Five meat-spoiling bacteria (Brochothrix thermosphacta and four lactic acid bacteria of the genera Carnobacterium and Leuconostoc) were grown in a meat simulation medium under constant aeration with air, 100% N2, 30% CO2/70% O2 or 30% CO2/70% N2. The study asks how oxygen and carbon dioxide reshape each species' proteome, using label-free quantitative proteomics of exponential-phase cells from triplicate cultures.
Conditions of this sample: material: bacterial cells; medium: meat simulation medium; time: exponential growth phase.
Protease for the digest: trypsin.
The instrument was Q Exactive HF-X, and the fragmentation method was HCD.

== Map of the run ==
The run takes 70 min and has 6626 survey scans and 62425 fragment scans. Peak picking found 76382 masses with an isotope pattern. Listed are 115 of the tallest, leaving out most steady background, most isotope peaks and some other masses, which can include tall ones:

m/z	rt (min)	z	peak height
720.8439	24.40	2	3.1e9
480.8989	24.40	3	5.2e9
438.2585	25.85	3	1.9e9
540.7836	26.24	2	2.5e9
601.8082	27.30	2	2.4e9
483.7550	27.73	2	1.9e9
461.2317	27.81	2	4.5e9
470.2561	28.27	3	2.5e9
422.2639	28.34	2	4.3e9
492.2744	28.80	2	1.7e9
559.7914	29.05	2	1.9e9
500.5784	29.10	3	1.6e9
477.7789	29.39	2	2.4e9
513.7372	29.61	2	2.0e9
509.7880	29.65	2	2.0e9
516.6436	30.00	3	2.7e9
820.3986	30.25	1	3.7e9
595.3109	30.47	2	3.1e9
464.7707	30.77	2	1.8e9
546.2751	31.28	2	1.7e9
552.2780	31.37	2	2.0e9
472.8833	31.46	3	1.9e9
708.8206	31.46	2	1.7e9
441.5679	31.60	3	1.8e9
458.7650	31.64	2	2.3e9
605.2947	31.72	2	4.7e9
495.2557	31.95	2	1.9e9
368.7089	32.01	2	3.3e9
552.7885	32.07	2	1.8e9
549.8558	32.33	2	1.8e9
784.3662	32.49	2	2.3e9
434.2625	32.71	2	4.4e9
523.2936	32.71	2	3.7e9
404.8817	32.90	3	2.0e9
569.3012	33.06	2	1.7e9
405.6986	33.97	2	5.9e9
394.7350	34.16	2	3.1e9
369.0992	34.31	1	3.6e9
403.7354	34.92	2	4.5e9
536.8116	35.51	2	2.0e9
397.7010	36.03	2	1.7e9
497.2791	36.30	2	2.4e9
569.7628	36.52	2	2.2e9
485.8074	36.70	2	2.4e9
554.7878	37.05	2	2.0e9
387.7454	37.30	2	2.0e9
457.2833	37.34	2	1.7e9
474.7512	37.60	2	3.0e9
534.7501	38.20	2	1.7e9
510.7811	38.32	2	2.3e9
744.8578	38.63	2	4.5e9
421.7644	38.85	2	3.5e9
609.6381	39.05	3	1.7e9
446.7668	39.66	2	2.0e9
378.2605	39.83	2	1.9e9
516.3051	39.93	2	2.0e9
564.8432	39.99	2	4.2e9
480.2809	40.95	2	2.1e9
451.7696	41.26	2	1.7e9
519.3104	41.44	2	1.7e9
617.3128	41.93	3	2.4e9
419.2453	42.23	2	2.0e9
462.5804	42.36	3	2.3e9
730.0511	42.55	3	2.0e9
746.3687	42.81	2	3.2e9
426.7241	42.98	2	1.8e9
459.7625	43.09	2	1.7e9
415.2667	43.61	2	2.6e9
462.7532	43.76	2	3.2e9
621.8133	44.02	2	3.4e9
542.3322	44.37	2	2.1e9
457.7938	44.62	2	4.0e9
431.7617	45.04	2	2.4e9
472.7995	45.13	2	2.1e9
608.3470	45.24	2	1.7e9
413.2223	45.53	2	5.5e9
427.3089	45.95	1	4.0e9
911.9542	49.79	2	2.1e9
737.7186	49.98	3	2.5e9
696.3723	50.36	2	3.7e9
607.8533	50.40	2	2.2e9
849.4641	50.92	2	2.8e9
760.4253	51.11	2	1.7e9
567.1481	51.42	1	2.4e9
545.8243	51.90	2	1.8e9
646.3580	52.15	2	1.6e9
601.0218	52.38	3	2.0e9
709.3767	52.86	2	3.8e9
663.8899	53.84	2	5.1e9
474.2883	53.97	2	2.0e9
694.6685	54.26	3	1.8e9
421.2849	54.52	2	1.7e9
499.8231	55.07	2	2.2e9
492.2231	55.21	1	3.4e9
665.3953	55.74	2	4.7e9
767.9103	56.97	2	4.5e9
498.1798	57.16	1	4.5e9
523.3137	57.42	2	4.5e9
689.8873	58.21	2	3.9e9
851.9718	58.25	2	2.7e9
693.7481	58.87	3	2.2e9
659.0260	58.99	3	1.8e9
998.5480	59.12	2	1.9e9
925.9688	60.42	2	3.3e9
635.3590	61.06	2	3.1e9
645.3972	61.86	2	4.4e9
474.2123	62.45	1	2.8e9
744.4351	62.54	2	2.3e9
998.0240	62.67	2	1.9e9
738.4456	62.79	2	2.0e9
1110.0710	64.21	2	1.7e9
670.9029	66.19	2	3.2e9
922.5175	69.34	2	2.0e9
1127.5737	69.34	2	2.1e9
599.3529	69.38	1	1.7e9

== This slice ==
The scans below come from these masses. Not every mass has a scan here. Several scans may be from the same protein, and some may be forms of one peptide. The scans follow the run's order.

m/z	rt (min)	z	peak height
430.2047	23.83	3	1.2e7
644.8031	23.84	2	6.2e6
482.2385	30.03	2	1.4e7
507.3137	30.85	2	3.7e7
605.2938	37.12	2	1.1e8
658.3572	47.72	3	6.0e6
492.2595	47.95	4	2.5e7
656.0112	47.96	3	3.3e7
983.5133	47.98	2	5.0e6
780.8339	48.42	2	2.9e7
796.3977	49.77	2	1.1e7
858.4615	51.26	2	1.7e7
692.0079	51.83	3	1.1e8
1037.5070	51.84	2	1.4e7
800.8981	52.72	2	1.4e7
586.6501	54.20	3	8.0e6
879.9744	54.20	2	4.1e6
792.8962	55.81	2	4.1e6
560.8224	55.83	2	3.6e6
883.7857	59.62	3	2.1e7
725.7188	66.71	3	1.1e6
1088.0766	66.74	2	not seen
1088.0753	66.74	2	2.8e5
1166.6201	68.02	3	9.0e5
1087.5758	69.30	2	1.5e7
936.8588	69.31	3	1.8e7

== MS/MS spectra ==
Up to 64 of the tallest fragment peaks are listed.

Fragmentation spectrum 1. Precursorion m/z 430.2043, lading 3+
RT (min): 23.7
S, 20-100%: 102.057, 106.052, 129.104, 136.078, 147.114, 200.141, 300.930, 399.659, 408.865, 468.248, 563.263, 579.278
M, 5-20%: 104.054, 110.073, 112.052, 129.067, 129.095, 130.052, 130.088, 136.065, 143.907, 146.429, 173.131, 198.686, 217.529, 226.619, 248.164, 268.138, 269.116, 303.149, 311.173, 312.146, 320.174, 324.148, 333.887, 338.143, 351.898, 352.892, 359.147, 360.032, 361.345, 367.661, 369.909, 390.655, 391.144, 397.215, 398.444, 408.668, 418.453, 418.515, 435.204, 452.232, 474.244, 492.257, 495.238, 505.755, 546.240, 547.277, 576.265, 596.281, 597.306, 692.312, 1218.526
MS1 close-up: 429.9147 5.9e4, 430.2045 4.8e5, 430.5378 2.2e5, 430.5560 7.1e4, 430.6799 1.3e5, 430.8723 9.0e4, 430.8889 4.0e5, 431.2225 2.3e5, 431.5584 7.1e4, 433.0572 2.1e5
ID: YRDQEEAKYS
Match confidence: 99%
Protein: Hydrolase (RAK27_00970, A0AAW9JNQ7)
Annotation: y1 106.05, y2 269.12, y3 397.22, y4 468.25, y5 597.31, b2 320.17, b3 435.20, b4 563.26, b5 692.31, y5-H2O 579.28, b2-NH3 303.15, b4-NH3 546.24, b5-NH3^2+ 338.14, immonium E 102.06, immonium Y 136.08

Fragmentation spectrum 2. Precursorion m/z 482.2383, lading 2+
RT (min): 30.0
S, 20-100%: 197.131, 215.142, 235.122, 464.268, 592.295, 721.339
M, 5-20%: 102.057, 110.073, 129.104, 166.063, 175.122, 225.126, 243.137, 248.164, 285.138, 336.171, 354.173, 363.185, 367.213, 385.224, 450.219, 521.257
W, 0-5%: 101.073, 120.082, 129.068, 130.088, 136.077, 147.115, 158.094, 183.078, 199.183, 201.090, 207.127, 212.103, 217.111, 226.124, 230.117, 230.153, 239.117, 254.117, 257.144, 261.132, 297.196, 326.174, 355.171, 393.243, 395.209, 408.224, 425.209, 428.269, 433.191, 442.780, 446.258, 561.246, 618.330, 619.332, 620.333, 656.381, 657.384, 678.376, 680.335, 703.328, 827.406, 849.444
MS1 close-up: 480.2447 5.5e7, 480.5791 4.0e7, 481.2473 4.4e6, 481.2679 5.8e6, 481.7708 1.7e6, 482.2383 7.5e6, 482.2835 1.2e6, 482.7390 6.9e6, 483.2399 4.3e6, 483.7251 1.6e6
ID: EIEAASGMR
Match confidence: 99%
Protein: Hydrolase (RAK27_00970, A0AAW9JNQ7)
Annotation: y1 175.12, y3 363.19, y4 450.22, y5 521.26, y5^2+ 261.13, y6 592.30, y7 721.34, b2 243.14, y1-NH3 158.09, y4-NH3 433.19, y7-H2O 703.33, b2-H2O 225.13, b3-H2O 354.17, b4-H2O 425.21, a1 102.06, a2 215.14, internal AAS 230.12

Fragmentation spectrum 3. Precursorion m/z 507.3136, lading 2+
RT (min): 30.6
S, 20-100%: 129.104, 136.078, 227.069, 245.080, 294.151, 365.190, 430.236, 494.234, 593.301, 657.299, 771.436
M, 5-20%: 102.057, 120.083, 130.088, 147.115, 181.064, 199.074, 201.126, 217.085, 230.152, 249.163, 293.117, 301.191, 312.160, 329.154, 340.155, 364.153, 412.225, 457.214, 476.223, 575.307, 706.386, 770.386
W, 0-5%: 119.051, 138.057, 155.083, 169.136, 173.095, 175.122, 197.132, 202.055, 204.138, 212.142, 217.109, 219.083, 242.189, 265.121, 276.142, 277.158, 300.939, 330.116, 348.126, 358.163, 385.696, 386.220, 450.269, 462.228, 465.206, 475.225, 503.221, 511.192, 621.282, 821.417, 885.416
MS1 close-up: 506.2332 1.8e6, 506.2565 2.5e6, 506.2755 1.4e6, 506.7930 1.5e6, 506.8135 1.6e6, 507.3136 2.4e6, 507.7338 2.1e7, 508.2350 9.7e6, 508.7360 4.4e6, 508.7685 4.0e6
ID: IKPVLEEGK as its M+1 isotope
Match confidence: 85%
Protein: Ribosome-binding ATPase YchF (ychF, A0AAW9KBN5)
Annotation: y1 147.12, y2 204.14, y4 462.23, y5 575.31, y7 771.44, y7^2+ 386.22, y8^2+ 450.27, b2 242.19, y1-H2O 129.10, y1-NH3 130.09, immonium E 102.06

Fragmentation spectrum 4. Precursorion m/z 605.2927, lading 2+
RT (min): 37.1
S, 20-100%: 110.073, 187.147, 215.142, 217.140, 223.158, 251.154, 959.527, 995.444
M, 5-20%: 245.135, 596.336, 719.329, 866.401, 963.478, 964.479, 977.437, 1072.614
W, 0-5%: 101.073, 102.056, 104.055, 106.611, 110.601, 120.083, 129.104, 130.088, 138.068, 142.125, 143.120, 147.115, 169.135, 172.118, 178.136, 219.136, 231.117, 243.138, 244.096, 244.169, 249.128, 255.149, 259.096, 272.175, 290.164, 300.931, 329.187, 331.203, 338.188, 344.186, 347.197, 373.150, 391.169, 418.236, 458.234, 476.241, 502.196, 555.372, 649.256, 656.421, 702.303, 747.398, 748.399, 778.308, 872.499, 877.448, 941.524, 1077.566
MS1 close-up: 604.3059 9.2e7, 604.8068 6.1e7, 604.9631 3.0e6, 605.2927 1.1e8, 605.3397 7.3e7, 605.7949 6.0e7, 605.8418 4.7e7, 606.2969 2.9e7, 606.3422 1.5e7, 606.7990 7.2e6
ID: TIEFNEEEAK
Match confidence: 99%
Protein: Ribosome-binding ATPase YchF (ychF, A0AAW9KBN5)
Annotation: y1 147.12, y3 347.20, y4 476.24, y6 719.33, y7 866.40, y8 995.44, b2 215.14, b3 344.19, y1-H2O 129.10, y1-NH3 130.09, y3-H2O 329.19, y4-H2O 458.23, y6-NH3 702.30, y8-H2O 977.44, a2 187.15, internal IE 243.14, internal NE 244.10, internal EE 259.10, internal EFN 391.17, immonium E 102.06, immonium F 120.08
Probably co-isolated: HLSSETGILPR, charge 2, m/z 605.34; its peaks: b2 251.15, y2 272.18, b3 338.19, y5 555.37, y6 656.42, y8 872.50, y9 959.53, y10 1072.61

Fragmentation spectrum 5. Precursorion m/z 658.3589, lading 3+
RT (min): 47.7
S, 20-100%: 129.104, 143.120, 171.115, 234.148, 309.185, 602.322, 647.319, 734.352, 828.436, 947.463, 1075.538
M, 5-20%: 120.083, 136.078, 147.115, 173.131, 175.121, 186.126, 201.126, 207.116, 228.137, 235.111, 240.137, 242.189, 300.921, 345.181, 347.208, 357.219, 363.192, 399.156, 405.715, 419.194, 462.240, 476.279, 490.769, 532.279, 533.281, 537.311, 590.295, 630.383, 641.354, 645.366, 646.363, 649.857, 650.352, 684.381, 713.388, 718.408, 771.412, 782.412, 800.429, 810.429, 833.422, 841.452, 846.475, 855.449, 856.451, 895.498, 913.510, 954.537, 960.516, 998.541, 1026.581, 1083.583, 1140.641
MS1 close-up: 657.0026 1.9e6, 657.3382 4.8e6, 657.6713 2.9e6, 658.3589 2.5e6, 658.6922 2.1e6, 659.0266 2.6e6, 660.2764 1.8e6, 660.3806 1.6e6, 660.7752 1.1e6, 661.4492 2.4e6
ID: EKLDAGVSILNVSGGADTAR
Match confidence: 99%
Protein: Hydrolase (RAK27_00970, A0AAW9JNQ7)
Annotation: y1 175.12, y3 347.21, y4 462.24, y6 590.30, y7 647.32, y8 734.35, y9 833.42, y10 947.46, b7 713.39, b8 800.43, b9 913.51, b11 1140.64, b2-H2O 240.14, b8-H2O 782.41, b9-H2O 895.50, b18-H2O^2+ 855.45, internal AGV 228.14, internal KLD 357.22

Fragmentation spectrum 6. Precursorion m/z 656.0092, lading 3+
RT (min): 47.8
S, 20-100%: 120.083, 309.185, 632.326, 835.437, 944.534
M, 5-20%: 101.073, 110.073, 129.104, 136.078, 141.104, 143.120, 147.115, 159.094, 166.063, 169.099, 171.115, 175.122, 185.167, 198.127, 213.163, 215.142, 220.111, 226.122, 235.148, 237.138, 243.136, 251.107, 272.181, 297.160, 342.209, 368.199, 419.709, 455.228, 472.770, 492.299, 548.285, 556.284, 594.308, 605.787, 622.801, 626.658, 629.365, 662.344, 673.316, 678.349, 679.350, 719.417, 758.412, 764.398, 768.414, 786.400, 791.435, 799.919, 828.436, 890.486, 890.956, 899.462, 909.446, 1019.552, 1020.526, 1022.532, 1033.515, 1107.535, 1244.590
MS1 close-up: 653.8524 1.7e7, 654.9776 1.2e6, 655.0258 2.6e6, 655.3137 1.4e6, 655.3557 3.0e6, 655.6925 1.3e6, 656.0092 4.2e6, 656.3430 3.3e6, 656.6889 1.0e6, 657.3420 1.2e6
ID: APQAAGIIHSDFEHGFIR
Match confidence: 90%
Protein: Ribosome-binding ATPase YchF (ychF, A0AAW9KBN5)
Annotation: y1 175.12, y4 492.30, y5 629.37, y9 1107.54, y10 1244.59, y10^2+ 622.80, y11^2+ 679.35, y13^2+ 764.40, y14^2+ 799.92, y15^2+ 835.44, y16^2+ 899.46, b2 169.10, b3 297.16, b4 368.20, y16-NH3^2+ 890.96, a2 141.10, immonium Q 101.07, immonium H 110.07, immonium F 120.08

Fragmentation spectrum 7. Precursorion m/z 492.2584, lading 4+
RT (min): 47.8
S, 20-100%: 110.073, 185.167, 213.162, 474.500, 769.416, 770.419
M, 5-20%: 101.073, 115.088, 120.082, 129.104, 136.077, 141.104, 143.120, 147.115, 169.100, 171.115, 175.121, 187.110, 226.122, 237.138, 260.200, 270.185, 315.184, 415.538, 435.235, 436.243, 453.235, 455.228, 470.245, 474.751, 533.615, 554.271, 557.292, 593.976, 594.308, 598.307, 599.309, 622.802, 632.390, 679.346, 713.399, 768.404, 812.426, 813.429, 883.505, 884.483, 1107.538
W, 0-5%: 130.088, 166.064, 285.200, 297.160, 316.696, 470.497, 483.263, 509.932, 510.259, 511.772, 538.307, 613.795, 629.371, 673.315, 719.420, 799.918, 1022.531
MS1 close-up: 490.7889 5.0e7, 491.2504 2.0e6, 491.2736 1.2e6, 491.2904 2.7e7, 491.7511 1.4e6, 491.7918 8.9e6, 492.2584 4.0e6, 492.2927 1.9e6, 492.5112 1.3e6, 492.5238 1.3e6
Same neutral mass as scan 6, at another charge and at about the same time. Recurring here: scan 6's b2, b3, y1, y9, y10^2+, y11^2+ and y14^2+.
ID: APQAAGIIHSDFEHGFIR
Match confidence: 99%
Protein: Ribosome-binding ATPase YchF (ychF, A0AAW9KBN5)
Annotation: y1 175.12, y5^2+ 315.18, y9 1107.54, y9^2+ 554.27, y10^2+ 622.80, y10^3+ 415.54, y11^2+ 679.35, y13^3+ 509.93, y14^2+ 799.92, y14^3+ 533.62, y15^3+ 557.29, y17^4+ 474.50, b2 169.10, b3 297.16, y10-H2O^2+ 613.80, a2 141.10, immonium Q 101.07, immonium H 110.07, immonium F 120.08, y17^4+ iso1 474.75

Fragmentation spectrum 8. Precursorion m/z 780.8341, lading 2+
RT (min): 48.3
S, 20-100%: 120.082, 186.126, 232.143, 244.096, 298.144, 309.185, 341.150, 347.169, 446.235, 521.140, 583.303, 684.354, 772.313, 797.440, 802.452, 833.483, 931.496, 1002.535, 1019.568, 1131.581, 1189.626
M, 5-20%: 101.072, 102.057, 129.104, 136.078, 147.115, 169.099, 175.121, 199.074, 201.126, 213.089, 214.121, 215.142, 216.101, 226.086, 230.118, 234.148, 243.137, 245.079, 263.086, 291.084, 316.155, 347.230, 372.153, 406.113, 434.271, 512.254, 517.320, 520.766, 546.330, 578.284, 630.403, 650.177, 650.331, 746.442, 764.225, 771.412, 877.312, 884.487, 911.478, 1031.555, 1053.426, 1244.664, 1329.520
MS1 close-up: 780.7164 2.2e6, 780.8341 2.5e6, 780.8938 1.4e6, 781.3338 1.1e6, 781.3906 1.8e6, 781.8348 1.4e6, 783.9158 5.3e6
ID: C[Pyro-carbamidomethyl]FDDENITHVDGR
Match confidence: 75%
Protein: Ribosome-binding ATPase YchF (ychF, A0AAW9KBN5), if the peptide is right
Annotation: y1 175.12, y2 232.14, y3 347.17, y4 446.24, y5 583.30, y6 684.35, y7 797.44, y8 911.48, y9^2+ 520.77, y10^2+ 578.28, b2 291.08, b3 406.11, b4 521.14, b5 650.18, b6 764.23, b7 877.31, b11 1329.52, y9-NH3^2+ 512.25, a2 263.09, precursor-NH3^2+ 772.31, internal IT 215.14, internal EN-CO 216.10, internal EN-H2O 226.09, internal EN 244.10, internal DE 245.08, immonium E 102.06, immonium F 120.08

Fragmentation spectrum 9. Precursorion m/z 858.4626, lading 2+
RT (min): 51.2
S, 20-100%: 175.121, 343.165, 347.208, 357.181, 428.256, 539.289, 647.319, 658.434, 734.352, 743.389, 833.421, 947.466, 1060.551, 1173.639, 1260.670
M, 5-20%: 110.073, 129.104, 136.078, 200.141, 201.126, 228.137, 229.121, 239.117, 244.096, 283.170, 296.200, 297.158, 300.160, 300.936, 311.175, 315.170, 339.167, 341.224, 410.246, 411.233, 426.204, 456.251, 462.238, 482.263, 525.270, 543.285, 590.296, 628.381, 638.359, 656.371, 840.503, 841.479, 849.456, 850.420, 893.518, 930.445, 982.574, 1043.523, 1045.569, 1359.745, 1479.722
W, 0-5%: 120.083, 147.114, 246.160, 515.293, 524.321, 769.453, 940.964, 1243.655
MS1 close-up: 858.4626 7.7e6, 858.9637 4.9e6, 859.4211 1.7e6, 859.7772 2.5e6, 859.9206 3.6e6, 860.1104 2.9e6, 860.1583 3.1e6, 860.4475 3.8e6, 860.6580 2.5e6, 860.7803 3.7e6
Against scan 5, this peptide measures about 257.14 Da lighter. Shared peaks include that scan's y1, y3, y4, y6, y7, y8, y9 and y10. Shifted by that mass: scan 5's b7 to 456.25 (b5 here), b8 to 543.29 (b6 here), b9 to 656.37 (b7 here).
ID: LDAGVSILNVSGGADTAR
Match confidence: 99%
Protein: Hydrolase (RAK27_00970, A0AAW9JNQ7)
Annotation: y1 175.12, y2 246.16, y3 347.21, y4 462.24, y6 590.30, y7 647.32, y8 734.35, y9 833.42, y10 947.47, y11 1060.55, y12 1173.64, y13 1260.67, y14 1359.75, b2 229.12, b3 300.16, b4 357.18, b5 456.25, b6 543.29, b7 656.37, b8 769.45, b10 982.57, y10-NH3 930.45, y11-NH3 1043.52, y13-NH3 1243.66, b4-H2O 339.17, b6-H2O 525.27, b7-H2O 638.36, a2 201.13, a5 428.26, precursor-H2O^2+ 849.46, internal LN-CO 200.14, internal LN 228.14, internal DAG 244.10, internal AGVS 315.17, internal ILN 341.22, internal DAGV 343.17

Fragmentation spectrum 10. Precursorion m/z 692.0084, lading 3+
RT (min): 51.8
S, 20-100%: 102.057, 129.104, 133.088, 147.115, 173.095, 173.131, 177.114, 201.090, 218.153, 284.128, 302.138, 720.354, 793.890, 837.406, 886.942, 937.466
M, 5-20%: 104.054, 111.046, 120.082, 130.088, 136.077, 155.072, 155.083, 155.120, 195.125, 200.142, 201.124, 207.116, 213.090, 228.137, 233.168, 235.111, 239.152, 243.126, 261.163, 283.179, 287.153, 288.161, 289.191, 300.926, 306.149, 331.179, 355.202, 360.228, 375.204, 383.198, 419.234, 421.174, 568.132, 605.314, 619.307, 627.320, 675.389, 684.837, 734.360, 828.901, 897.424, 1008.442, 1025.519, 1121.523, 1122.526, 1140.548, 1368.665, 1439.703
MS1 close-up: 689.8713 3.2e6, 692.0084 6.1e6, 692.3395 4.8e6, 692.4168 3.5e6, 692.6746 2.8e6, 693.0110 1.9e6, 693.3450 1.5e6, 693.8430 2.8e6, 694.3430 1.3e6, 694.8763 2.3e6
ID: AETVSFADLDKYENMAAAK
Match confidence: 99%
Protein: Ribosome-binding ATPase YchF (ychF, A0AAW9KBN5)
Annotation: y1 147.12, y2 218.15, y3 289.19, y4 360.23, y6 605.31, y7 734.36, y8 897.42, y9 1025.52, y10 1140.55, y11^2+ 627.32, y12 1368.67, y12^2+ 684.84, y13 1439.70, y13^2+ 720.35, y14^2+ 793.89, y15^2+ 837.41, y16^2+ 886.94, y17^2+ 937.47, b2 201.09, b3 302.14, y1-H2O 129.10, y1-NH3 130.09, y2-H2O 200.14, y2-NH3 201.12, b3-H2O 284.13, b4-H2O 383.20, a2 173.10, internal SF-CO 207.12, internal SF 235.11, internal TVS 288.16, internal SFA 306.15, internal SFAD 421.17, immonium E 102.06, immonium M 104.05, immonium F 120.08, immonium Y 136.08

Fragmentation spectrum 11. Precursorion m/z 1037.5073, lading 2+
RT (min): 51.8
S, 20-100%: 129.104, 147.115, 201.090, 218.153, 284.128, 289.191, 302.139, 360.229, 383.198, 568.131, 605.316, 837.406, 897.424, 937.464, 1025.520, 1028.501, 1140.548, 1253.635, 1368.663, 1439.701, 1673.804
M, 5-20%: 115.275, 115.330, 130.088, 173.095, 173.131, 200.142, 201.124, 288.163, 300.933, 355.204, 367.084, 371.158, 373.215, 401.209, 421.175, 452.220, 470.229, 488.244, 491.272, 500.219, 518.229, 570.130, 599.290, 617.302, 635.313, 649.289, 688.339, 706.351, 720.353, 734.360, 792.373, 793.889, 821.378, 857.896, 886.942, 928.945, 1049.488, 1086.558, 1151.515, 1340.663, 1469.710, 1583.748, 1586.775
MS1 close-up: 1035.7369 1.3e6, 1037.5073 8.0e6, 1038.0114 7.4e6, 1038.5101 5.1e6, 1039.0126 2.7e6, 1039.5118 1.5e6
The same neutral mass as scan 10, in a different charge state and at about the same time. Recurring here: that scan's y10, y12, y13, y13^2+, y14^2+, y15^2+, y16^2+ and y17^2+.
ID: AETVSFADLDKYENMAAAK
Match confidence: 99%
Protein: Ribosome-binding ATPase YchF (ychF, A0AAW9KBN5)
Annotation: y1 147.12, y2 218.15, y3 289.19, y4 360.23, y5 491.27, y6 605.32, y7 734.36, y8 897.42, y9 1025.52, y10 1140.55, y11 1253.64, y12 1368.66, y13 1439.70, y13^2+ 720.35, y14 1586.78, y14^2+ 793.89, y15 1673.80, y15^2+ 837.41, y16^2+ 886.94, y17^2+ 937.46, b2 201.09, b3 302.14, b4 401.21, b5 488.24, b6 635.31, b7 706.35, b8 821.38, b10 1049.49, b12 1340.66, b13 1469.71, b14 1583.75, b14^2+ 792.37, b15^2+ 857.90, y1-H2O 129.10, y1-NH3 130.09, y2-H2O 200.14, y2-NH3 201.12, y17-NH3^2+ 928.95, b3-H2O 284.13, b4-H2O 383.20, b5-H2O 470.23, b6-H2O 617.30, b7-H2O 688.34, a2 173.10, a4 373.22, precursor-H2O^2+ 1028.50, internal SFAD 421.18

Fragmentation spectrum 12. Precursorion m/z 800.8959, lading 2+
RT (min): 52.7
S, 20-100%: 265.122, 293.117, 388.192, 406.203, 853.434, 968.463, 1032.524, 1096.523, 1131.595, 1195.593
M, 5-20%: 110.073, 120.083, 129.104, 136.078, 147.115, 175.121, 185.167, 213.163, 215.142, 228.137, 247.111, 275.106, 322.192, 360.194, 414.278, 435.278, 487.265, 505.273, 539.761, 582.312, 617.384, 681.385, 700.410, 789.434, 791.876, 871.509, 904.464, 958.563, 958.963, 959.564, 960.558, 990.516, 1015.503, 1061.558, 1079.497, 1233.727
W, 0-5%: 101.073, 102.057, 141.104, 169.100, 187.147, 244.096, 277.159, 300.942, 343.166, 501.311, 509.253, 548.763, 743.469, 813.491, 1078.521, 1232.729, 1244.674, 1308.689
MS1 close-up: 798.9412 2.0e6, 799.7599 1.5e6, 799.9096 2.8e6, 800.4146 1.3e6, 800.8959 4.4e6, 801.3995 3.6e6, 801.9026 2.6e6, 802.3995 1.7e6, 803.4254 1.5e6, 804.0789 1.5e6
ID: EYIVQDGDVM[Oxidation]LFR
Match confidence: 99%
Protein: Ribosome-binding ATPase YchF (ychF, A0AAW9KBN5)
Annotation: y1 175.12, y2 322.19, y3 435.28, y4 582.31, y5 681.39, y7 853.43, y8 968.46, y9 1096.52, y9^2+ 548.76, y10 1195.59, y11 1308.69, b2 293.12, b3 406.20, b4 505.27, y5-CH4SO 617.38, y7-CH4SO 789.43, y8-CH4SO 904.46, y9-CH4SO 1032.52, y9-H2O 1078.52, y9-NH3 1079.50, y9-H2O^2+ 539.76, y10-CH4SO 1131.60, y11-CH4SO 1244.67, b2-H2O 275.11, b3-H2O 388.19, b4-H2O 487.27, a1 102.06, a2 265.12, internal IV-CO 185.17, internal IV 213.16, internal VQ 228.14, internal QD 244.10, internal YI 277.16, internal VQD 343.17, immonium Q 101.07, immonium F 120.08, immonium Y 136.08

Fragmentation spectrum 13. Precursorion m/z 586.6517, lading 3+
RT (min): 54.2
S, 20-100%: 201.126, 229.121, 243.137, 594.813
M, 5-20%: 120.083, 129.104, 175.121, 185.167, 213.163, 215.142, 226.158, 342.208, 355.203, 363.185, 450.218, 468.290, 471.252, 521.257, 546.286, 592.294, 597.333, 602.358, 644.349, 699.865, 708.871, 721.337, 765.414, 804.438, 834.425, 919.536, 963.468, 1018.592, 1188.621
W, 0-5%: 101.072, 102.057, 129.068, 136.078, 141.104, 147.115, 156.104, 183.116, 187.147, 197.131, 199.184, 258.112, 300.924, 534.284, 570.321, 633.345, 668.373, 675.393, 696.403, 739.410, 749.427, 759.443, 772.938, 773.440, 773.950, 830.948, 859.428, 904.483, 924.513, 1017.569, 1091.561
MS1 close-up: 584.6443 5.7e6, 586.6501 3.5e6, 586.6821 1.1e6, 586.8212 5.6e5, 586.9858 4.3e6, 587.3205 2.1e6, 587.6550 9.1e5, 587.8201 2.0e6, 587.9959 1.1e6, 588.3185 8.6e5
Against scan 2, this peptide measures about 794.47 Da heavier. The peaks in common include scan 2's y1, y3, y4, y5, y6 and y7.
ID: DIIEVPKEIEAASGMR
Match confidence: 99%
Protein: Hydrolase (RAK27_00970, A0AAW9JNQ7)
Annotation: y1 175.12, y3 363.19, y4 450.22, y5 521.26, y6 592.29, y7 721.34, y8 834.43, y9 963.47, y10 1091.56, y10^2+ 546.29, y11 1188.62, y11^2+ 594.81, y12^2+ 644.35, y13^2+ 708.87, y14^2+ 765.41, b2 229.12, b3 342.21, b4 471.25, b5 570.32, b8 924.51, y13-H2O^2+ 699.87, a2 201.13, internal VP 197.13, internal IE-CO 215.14, internal PK 226.16, internal IE 243.14, internal PKE 355.20, internal PKEI 468.29, internal PKEIE 597.33, internal PKEIEA 668.37, immonium E 102.06

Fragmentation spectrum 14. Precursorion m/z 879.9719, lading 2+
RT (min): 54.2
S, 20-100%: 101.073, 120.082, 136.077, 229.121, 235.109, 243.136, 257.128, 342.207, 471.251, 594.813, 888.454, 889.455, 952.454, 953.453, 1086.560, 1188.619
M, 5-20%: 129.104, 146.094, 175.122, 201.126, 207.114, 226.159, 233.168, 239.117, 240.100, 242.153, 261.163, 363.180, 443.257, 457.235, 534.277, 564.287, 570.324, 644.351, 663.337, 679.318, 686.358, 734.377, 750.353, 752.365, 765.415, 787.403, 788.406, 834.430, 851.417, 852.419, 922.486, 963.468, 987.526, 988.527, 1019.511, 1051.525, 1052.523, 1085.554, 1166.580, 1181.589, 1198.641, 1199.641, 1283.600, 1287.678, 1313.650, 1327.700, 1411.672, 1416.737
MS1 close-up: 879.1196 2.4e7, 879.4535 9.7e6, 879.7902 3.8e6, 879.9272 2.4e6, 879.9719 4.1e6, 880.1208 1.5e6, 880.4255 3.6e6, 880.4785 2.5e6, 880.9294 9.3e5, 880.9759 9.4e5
ID: DIIEVPKEIEAASGMR as its M+1 isotope
Match confidence: 99%
Protein: Hydrolase (RAK27_00970, A0AAW9JNQ7)
Annotation: y1 175.12, y3 363.18, y8 834.43, y9 963.47, y11 1188.62, y11^2+ 594.81, y12 1287.68, y12^2+ 644.35, y13 1416.74, y14^2+ 765.42, b2 229.12, b3 342.21, b4 471.25, b5 570.32, a2 201.13, a4 443.26

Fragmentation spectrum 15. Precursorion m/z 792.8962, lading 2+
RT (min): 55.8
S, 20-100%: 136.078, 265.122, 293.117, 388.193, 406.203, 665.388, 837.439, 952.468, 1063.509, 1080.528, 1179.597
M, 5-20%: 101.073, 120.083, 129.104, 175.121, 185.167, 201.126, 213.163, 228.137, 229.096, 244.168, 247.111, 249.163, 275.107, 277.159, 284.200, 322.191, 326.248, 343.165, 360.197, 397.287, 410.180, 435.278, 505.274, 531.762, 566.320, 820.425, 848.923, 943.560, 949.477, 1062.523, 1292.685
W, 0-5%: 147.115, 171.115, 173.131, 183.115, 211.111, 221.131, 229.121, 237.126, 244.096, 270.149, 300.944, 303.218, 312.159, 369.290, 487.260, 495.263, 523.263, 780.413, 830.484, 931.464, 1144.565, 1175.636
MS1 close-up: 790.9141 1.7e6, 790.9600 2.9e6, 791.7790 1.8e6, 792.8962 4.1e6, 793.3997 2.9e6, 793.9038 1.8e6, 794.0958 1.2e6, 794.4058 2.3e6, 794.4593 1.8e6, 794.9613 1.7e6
Compared with scan 12, this peptide measures about 16.00 Da lighter. The peaks in common include that scan's b2, b3, b4, y1, y2 and y3. Moved by the same mass: scan 12's y4 to 566.32, y5 to 665.39, y7 to 837.44, y8 to 952.47, y9 to 1080.53.
ID: EYIVQDGDVMLFR
Match confidence: 90%
Protein: Ribosome-binding ATPase YchF (ychF, A0AAW9KBN5)
Annotation: y1 175.12, y2 322.19, y3 435.28, y4 566.32, y5 665.39, y6 780.41, y7 837.44, y8 952.47, y9 1080.53, y10 1179.60, y11 1292.69, b2 293.12, b3 406.20, b4 505.27, y9-H2O 1062.52, y9-NH3 1063.51, y9-H2O^2+ 531.76, b2-H2O 275.11, b3-H2O 388.19, b4-H2O 487.26, a2 265.12, internal IV-CO 185.17, internal IV 213.16, internal VQ 228.14, internal QD 244.10, internal YI-CO 249.16, internal YI 277.16, internal VQD 343.17, immonium Q 101.07, immonium F 120.08, immonium Y 136.08
Probably co-isolated: VYM[Oxidation]LIEPDLSFNK, charge 2, m/z 792.91; its peaks: y1 147.12, b3 410.18, y4 495.26, b4 523.26, y7 820.43, y8 949.48

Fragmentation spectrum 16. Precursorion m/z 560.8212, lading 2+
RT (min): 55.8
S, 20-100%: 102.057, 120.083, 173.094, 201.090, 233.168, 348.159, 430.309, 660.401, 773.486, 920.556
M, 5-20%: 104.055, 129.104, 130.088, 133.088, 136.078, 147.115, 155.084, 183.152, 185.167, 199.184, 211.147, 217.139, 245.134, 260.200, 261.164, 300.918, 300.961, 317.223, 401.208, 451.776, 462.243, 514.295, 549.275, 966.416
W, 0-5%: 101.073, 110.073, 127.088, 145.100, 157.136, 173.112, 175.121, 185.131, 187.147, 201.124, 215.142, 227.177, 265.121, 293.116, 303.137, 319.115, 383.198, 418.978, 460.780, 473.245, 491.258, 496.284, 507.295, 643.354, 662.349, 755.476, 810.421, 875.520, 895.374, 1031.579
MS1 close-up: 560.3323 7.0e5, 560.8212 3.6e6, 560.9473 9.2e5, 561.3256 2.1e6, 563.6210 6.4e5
ID: AEFLTELGIK
Match confidence: 99%
Protein: Ribosome-binding ATPase YchF (ychF, A0AAW9KBN5)
Annotation: y1 147.12, y2 260.20, y3 317.22, y4 430.31, y6 660.40, y7 773.49, y8 920.56, y8^2+ 460.78, b2 201.09, b3 348.16, y1-H2O 129.10, y1-NH3 130.09, y7-H2O 755.48, y8-H2O^2+ 451.78, a2 173.09, internal LT-CO 187.15, internal LT 215.14, internal FL-CO 233.17, internal FL 261.16, internal TELG 401.21, internal EFLT 491.26, immonium E 102.06, immonium F 120.08

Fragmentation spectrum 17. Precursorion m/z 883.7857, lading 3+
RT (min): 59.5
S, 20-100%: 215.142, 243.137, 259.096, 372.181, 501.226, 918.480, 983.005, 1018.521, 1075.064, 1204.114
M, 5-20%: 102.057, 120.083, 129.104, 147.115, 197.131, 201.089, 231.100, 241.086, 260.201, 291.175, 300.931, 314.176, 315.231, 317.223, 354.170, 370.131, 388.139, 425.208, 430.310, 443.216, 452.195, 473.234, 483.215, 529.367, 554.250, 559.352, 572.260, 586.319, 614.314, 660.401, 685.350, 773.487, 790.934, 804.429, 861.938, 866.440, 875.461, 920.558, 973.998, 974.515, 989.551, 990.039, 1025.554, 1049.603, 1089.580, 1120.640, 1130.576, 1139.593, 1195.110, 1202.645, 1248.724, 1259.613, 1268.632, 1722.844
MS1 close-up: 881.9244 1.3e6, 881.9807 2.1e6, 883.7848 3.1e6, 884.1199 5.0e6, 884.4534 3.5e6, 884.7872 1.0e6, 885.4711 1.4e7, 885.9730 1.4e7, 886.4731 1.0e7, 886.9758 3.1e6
Against scan 16, the neutral mass is about 1528.71 Da heavier. Shared peaks include scan 16's y1, y2, y3, y4, y6, y7 and y8.
ID: IEEEIAELDDDEKAEFLTELGIK
Match confidence: 99%
Protein: Ribosome-binding ATPase YchF (ychF, A0AAW9KBN5)
Annotation: y1 147.12, y2 260.20, y3 317.22, y4 430.31, y5 559.35, y6 660.40, y7 773.49, y8 920.56, y9 1049.60, y10 1120.64, y14^2+ 804.43, y15^2+ 861.94, y16^2+ 918.48, y17^2+ 983.01, y18^2+ 1018.52, y19^2+ 1075.06, y20^2+ 1139.59, y21^2+ 1204.11, y22^2+ 1268.63, b2 243.14, b3 372.18, b4 501.23, b5 614.31, b6 685.35, y1-H2O 129.10, y17-H2O^2+ 974.00, y20-H2O^2+ 1130.58, y21-H2O^2+ 1195.11, b3-H2O 354.17, b4-H2O 483.22, a2 215.14, a4 473.23, a5 586.32, internal AE 201.09, internal TE 231.10, internal EE-H2O 241.09, internal EE 259.10, internal EIA 314.18, internal EEE-H2O 370.13, internal EEE 388.14, immonium E 102.06, immonium F 120.08

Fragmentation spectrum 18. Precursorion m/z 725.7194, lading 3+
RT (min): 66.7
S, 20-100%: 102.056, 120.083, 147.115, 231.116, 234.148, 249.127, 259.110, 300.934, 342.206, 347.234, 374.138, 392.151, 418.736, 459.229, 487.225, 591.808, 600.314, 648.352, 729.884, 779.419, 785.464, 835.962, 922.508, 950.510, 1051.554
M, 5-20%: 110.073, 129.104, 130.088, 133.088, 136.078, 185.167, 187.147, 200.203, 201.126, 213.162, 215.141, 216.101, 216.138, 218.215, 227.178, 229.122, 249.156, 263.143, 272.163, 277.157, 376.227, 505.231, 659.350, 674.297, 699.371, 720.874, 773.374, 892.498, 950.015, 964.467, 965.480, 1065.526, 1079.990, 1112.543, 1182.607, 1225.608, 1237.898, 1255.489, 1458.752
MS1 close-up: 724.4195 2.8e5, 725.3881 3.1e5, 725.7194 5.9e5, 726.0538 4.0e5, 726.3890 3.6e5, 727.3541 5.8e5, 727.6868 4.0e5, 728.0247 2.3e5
ID: EFDLLVYLMEHPNQVLSK
Match confidence: 99%
Protein: Response regulator transcription factor (RAK27_11260, A0AAW9K4X4)
Annotation: y1 147.12, y2 234.15, y3 347.23, y7 785.46, y10 1182.61, y10^2+ 591.81, y11^2+ 648.35, y12 1458.75, y12^2+ 729.88, y13^2+ 779.42, y14^2+ 835.96, y15^2+ 892.50, y16^2+ 950.02, b3 392.15, b4 505.23, y1-H2O 129.10, y1-NH3 130.09, y2-H2O 216.14, y4-NH3^2+ 215.14, y12-H2O^2+ 720.87, b2-H2O 259.11, b3-H2O 374.14, b4-H2O 487.23, b5-H2O 600.31, a1 102.06, a2 249.13, internal LV-CO 185.17, internal LS 201.13, internal LV 213.16, internal LL 227.18, internal DL 229.12, internal VY 263.14, internal YL 277.16, internal DLL 342.21, internal LVY 376.23, immonium H 110.07, immonium F 120.08, immonium Y 136.08, y16^2+ iso1 950.51

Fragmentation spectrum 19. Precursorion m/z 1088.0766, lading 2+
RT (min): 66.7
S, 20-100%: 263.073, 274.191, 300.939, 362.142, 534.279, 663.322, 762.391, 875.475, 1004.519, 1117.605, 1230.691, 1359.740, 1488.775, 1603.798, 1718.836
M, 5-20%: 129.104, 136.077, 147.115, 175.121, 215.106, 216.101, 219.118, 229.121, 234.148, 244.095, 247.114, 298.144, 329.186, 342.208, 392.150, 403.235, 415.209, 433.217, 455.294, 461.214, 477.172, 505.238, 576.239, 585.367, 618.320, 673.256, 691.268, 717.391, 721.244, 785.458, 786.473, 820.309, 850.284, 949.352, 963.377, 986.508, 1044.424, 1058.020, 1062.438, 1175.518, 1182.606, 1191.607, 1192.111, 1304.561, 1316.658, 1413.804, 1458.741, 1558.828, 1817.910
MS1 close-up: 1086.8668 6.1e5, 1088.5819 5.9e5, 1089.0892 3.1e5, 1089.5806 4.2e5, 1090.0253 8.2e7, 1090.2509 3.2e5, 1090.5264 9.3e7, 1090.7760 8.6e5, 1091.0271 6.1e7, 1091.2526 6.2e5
Same neutral mass as scan 18, in a different charge state and at about the same time. Shared peaks include scan 18's b3, b4, y1, y2, y7 and y10.
ID: EFDLLVYLMEHPNQVLSK
Match confidence: 85%
Protein: Response regulator transcription factor (RAK27_11260, A0AAW9K4X4)
Annotation: y1 147.12, y2 234.15, y7 785.46, y10 1182.61, b3 392.15, b4 505.24, b5 618.32, b6 717.39, y1-H2O 129.10, immonium Y 136.08

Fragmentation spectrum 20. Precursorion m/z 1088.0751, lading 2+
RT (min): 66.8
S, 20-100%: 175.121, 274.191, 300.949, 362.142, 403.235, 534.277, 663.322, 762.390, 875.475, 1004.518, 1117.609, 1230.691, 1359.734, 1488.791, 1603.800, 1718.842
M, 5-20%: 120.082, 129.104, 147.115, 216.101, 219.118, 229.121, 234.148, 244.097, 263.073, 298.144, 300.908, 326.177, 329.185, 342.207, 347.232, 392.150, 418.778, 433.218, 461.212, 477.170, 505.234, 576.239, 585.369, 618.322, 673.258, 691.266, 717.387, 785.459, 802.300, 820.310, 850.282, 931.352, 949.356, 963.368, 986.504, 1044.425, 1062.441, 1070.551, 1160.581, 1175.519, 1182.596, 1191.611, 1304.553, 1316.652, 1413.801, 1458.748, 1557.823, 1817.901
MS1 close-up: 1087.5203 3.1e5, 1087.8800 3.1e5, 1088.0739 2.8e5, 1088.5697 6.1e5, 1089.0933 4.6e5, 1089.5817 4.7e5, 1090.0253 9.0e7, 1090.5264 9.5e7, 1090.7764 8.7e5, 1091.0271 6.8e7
Same neutral mass as scan 18, in a different charge state and at about the same time. Recurring here: scan 18's b3, b4, y1, y2, y3, y7, y10 and y12.
ID: EFDLLVYLMEHPNQVLSK
Match confidence: 90%
Protein: Response regulator transcription factor (RAK27_11260, A0AAW9K4X4)
Annotation: y1 147.12, y2 234.15, y3 347.23, y7 785.46, y10 1182.60, y12 1458.75, y13 1557.82, b3 392.15, b4 505.23, b5 618.32, b6 717.39, y1-H2O 129.10, immonium F 120.08

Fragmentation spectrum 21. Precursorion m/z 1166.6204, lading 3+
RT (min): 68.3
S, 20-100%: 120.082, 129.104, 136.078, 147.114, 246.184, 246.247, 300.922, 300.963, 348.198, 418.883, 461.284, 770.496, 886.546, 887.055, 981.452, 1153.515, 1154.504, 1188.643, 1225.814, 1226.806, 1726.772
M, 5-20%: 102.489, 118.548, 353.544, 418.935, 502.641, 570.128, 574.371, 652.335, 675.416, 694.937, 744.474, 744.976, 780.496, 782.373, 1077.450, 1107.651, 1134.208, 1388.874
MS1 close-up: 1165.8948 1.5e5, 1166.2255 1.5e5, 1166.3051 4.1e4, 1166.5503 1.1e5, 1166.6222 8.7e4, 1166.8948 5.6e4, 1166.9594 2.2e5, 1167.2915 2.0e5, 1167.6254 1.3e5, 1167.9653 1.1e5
ID: SLFLLTIKPVLYVANVSEDEIGDAEENEYVK
Match confidence: 90%
Protein: Ribosome-binding ATPase YchF (ychF, A0AAW9KBN5)
Annotation: y1 147.11, y2 246.18, y5 652.34, y8 981.45, y10 1153.52, y15 1726.77, b3 348.20, b4 461.28, b5 574.37, b6 675.42, b11 1225.81, b12 1388.87, b12^2+ 694.94, b13^2+ 744.47, b16^2+ 886.55, y1-H2O 129.10, b7-H2O 770.50, immonium F 120.08, immonium Y 136.08, b13^2+ iso1 744.98, b16^2+ iso1 887.06

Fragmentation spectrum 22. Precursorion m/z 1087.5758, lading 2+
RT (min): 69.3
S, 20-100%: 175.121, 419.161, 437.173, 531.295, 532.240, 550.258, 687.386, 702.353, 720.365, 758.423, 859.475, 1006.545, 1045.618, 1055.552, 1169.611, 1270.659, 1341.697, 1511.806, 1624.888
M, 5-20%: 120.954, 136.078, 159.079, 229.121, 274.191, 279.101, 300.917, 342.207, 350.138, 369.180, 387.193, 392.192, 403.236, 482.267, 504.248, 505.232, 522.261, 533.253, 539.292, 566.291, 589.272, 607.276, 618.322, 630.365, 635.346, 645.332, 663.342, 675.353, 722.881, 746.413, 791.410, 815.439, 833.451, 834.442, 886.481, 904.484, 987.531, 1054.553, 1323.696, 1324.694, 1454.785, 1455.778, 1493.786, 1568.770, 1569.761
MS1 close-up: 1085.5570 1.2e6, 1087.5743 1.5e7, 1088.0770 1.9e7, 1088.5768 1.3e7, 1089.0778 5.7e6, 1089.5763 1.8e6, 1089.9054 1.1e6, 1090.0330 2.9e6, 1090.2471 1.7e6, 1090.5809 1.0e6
ID: SAYDLLGLATYFTAGVQEVR
Match confidence: 99%
Protein: Ribosome-binding ATPase YchF (ychF, A0AAW9KBN5)
Annotation: y1 175.12, y2 274.19, y3 403.24, y4 531.30, y5 630.37, y6 687.39, y7 758.42, y8 859.48, y9 1006.55, y10 1169.61, y11 1270.66, y12 1341.70, y13 1454.79, y14 1511.81, y15 1624.89, b2 159.08, b4 437.17, b5 550.26, b6 663.34, b7 720.37, b8 833.45, b9 904.48, y12-H2O 1323.70, y14-H2O 1493.79, b4-H2O 419.16, b6-H2O 645.33, b7-H2O 702.35, b8-H2O 815.44, b9-H2O 886.48, b10-H2O 987.53, a5 522.26, a6 635.35, internal DL 229.12, internal YD 279.10, internal DLL 342.21, internal AYD 350.14, immonium Y 136.08, y12-H2O iso1 1324.69, y13 iso1 1455.78

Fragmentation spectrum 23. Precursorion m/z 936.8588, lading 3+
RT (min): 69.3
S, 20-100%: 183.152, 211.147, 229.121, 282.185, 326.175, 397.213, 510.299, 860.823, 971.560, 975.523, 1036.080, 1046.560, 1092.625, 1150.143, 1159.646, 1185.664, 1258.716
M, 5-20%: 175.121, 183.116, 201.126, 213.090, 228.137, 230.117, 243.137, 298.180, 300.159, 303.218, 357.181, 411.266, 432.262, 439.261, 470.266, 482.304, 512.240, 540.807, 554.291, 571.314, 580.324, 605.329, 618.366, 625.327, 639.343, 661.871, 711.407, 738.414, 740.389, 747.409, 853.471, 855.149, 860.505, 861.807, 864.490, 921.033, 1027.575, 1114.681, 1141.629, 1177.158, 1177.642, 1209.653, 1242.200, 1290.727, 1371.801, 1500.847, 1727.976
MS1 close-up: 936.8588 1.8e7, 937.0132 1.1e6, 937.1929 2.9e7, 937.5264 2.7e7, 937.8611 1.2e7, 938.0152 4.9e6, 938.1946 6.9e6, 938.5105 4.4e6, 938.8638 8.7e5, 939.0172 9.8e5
ID: IDPIADIETINLELVLADLESVEKR
Match confidence: 99%
Protein: Ribosome-binding ATPase YchF (ychF, A0AAW9KBN5)
Annotation: y1 175.12, y2 303.22, y3 432.26, y5 618.37, y6 747.41, y8 975.52, y9 1046.56, y10 1159.65, y10^2+ 580.32, y11 1258.72, y12 1371.80, y13 1500.85, y15 1727.98, y15^2+ 864.49, y16^2+ 921.03, y17^2+ 971.56, y18^2+ 1036.08, y19^2+ 1092.63, y20^2+ 1150.14, y21^2+ 1185.66, y22^2+ 1242.20, y23^2+ 1290.73, y23^3+ 860.82, b2 229.12, b3 326.18, b4 439.26, b5 510.30, b6 625.33, b7 738.41, y10-H2O 1141.63, y18-NH3^2+ 1027.58, a2 201.13, a3 298.18, a4 411.27, a5 482.30, internal PI-CO 183.15, internal PI 211.15, internal DP 213.09, internal IN 228.14, internal IE 243.14, internal PIA 282.19, internal IAD 300.16, internal NLE 357.18, internal DPIA 397.21, internal INLE 470.27, internal PIADIE 639.34

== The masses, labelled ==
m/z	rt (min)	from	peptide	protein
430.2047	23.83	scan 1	YRDQEEAKYS	Hydrolase (A0AAW9JNQ7)
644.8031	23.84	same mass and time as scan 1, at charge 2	YRDQEEAKYS	Hydrolase (A0AAW9JNQ7)
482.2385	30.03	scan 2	EIEAASGMR	Hydrolase (A0AAW9JNQ7)
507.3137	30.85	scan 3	IKPVLEEGK as its M+1 isotope	ychF
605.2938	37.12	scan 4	TIEFNEEEAK	ychF
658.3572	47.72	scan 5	EKLDAGVSILNVSGGADTAR	Hydrolase (A0AAW9JNQ7)
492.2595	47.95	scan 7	APQAAGIIHSDFEHGFIR	ychF
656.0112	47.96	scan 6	APQAAGIIHSDFEHGFIR	ychF
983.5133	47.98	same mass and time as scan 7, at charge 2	APQAAGIIHSDFEHGFIR	ychF
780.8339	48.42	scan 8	C[Pyro-carbamidomethyl]FDDENITHVDGR (uncertain)	ychF, if the peptide is right
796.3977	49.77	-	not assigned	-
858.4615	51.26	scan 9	LDAGVSILNVSGGADTAR	Hydrolase (A0AAW9JNQ7)
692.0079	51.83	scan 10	AETVSFADLDKYENMAAAK	ychF
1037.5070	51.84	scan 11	AETVSFADLDKYENMAAAK	ychF
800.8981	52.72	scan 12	EYIVQDGDVM[Oxidation]LFR	ychF
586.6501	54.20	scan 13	DIIEVPKEIEAASGMR	Hydrolase (A0AAW9JNQ7)
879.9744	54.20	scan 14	DIIEVPKEIEAASGMR as its M+1 isotope	Hydrolase (A0AAW9JNQ7)
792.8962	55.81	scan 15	EYIVQDGDVMLFR	ychF
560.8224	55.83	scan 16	AEFLTELGIK	ychF
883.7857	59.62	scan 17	IEEEIAELDDDEKAEFLTELGIK	ychF
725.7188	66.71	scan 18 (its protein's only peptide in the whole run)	EFDLLVYLMEHPNQVLSK	Response regulator transcription factor (A0AAW9K4X4) (rests on one peptide)
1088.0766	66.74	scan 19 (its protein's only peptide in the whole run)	EFDLLVYLMEHPNQVLSK	Response regulator transcription factor (A0AAW9K4X4) (rests on one peptide)
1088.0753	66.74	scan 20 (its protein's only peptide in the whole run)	EFDLLVYLMEHPNQVLSK	Response regulator transcription factor (A0AAW9K4X4) (rests on one peptide)
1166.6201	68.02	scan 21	SLFLLTIKPVLYVANVSEDEIGDAEENEYVK	ychF
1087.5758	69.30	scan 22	SAYDLLGLATYFTAGVQEVR	ychF
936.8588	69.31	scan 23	IDPIADIETINLELVLADLESVEKR	ychF

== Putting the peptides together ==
- Scans 1, 2, 5, 9, 13 and 14: 5 peptides of Hydrolase (RAK27_00970, A0AAW9JNQ7). These scans cover residues 17-32, 146-165 and 219-228 of its 228 residues.
- Scans 3, 4, 6, 7, 10, 11, 12, 15, 16, 17, 21, 22 and 23: 10 peptides of Ribosome-binding ATPase YchF (ychF, A0AAW9KBN5). These scans cover residues 119-143, 168-176, 180-189, 193-223, 243-265, 275-294, 304-340 and 351-363 of its 366 residues. Scan 8 may belong here too.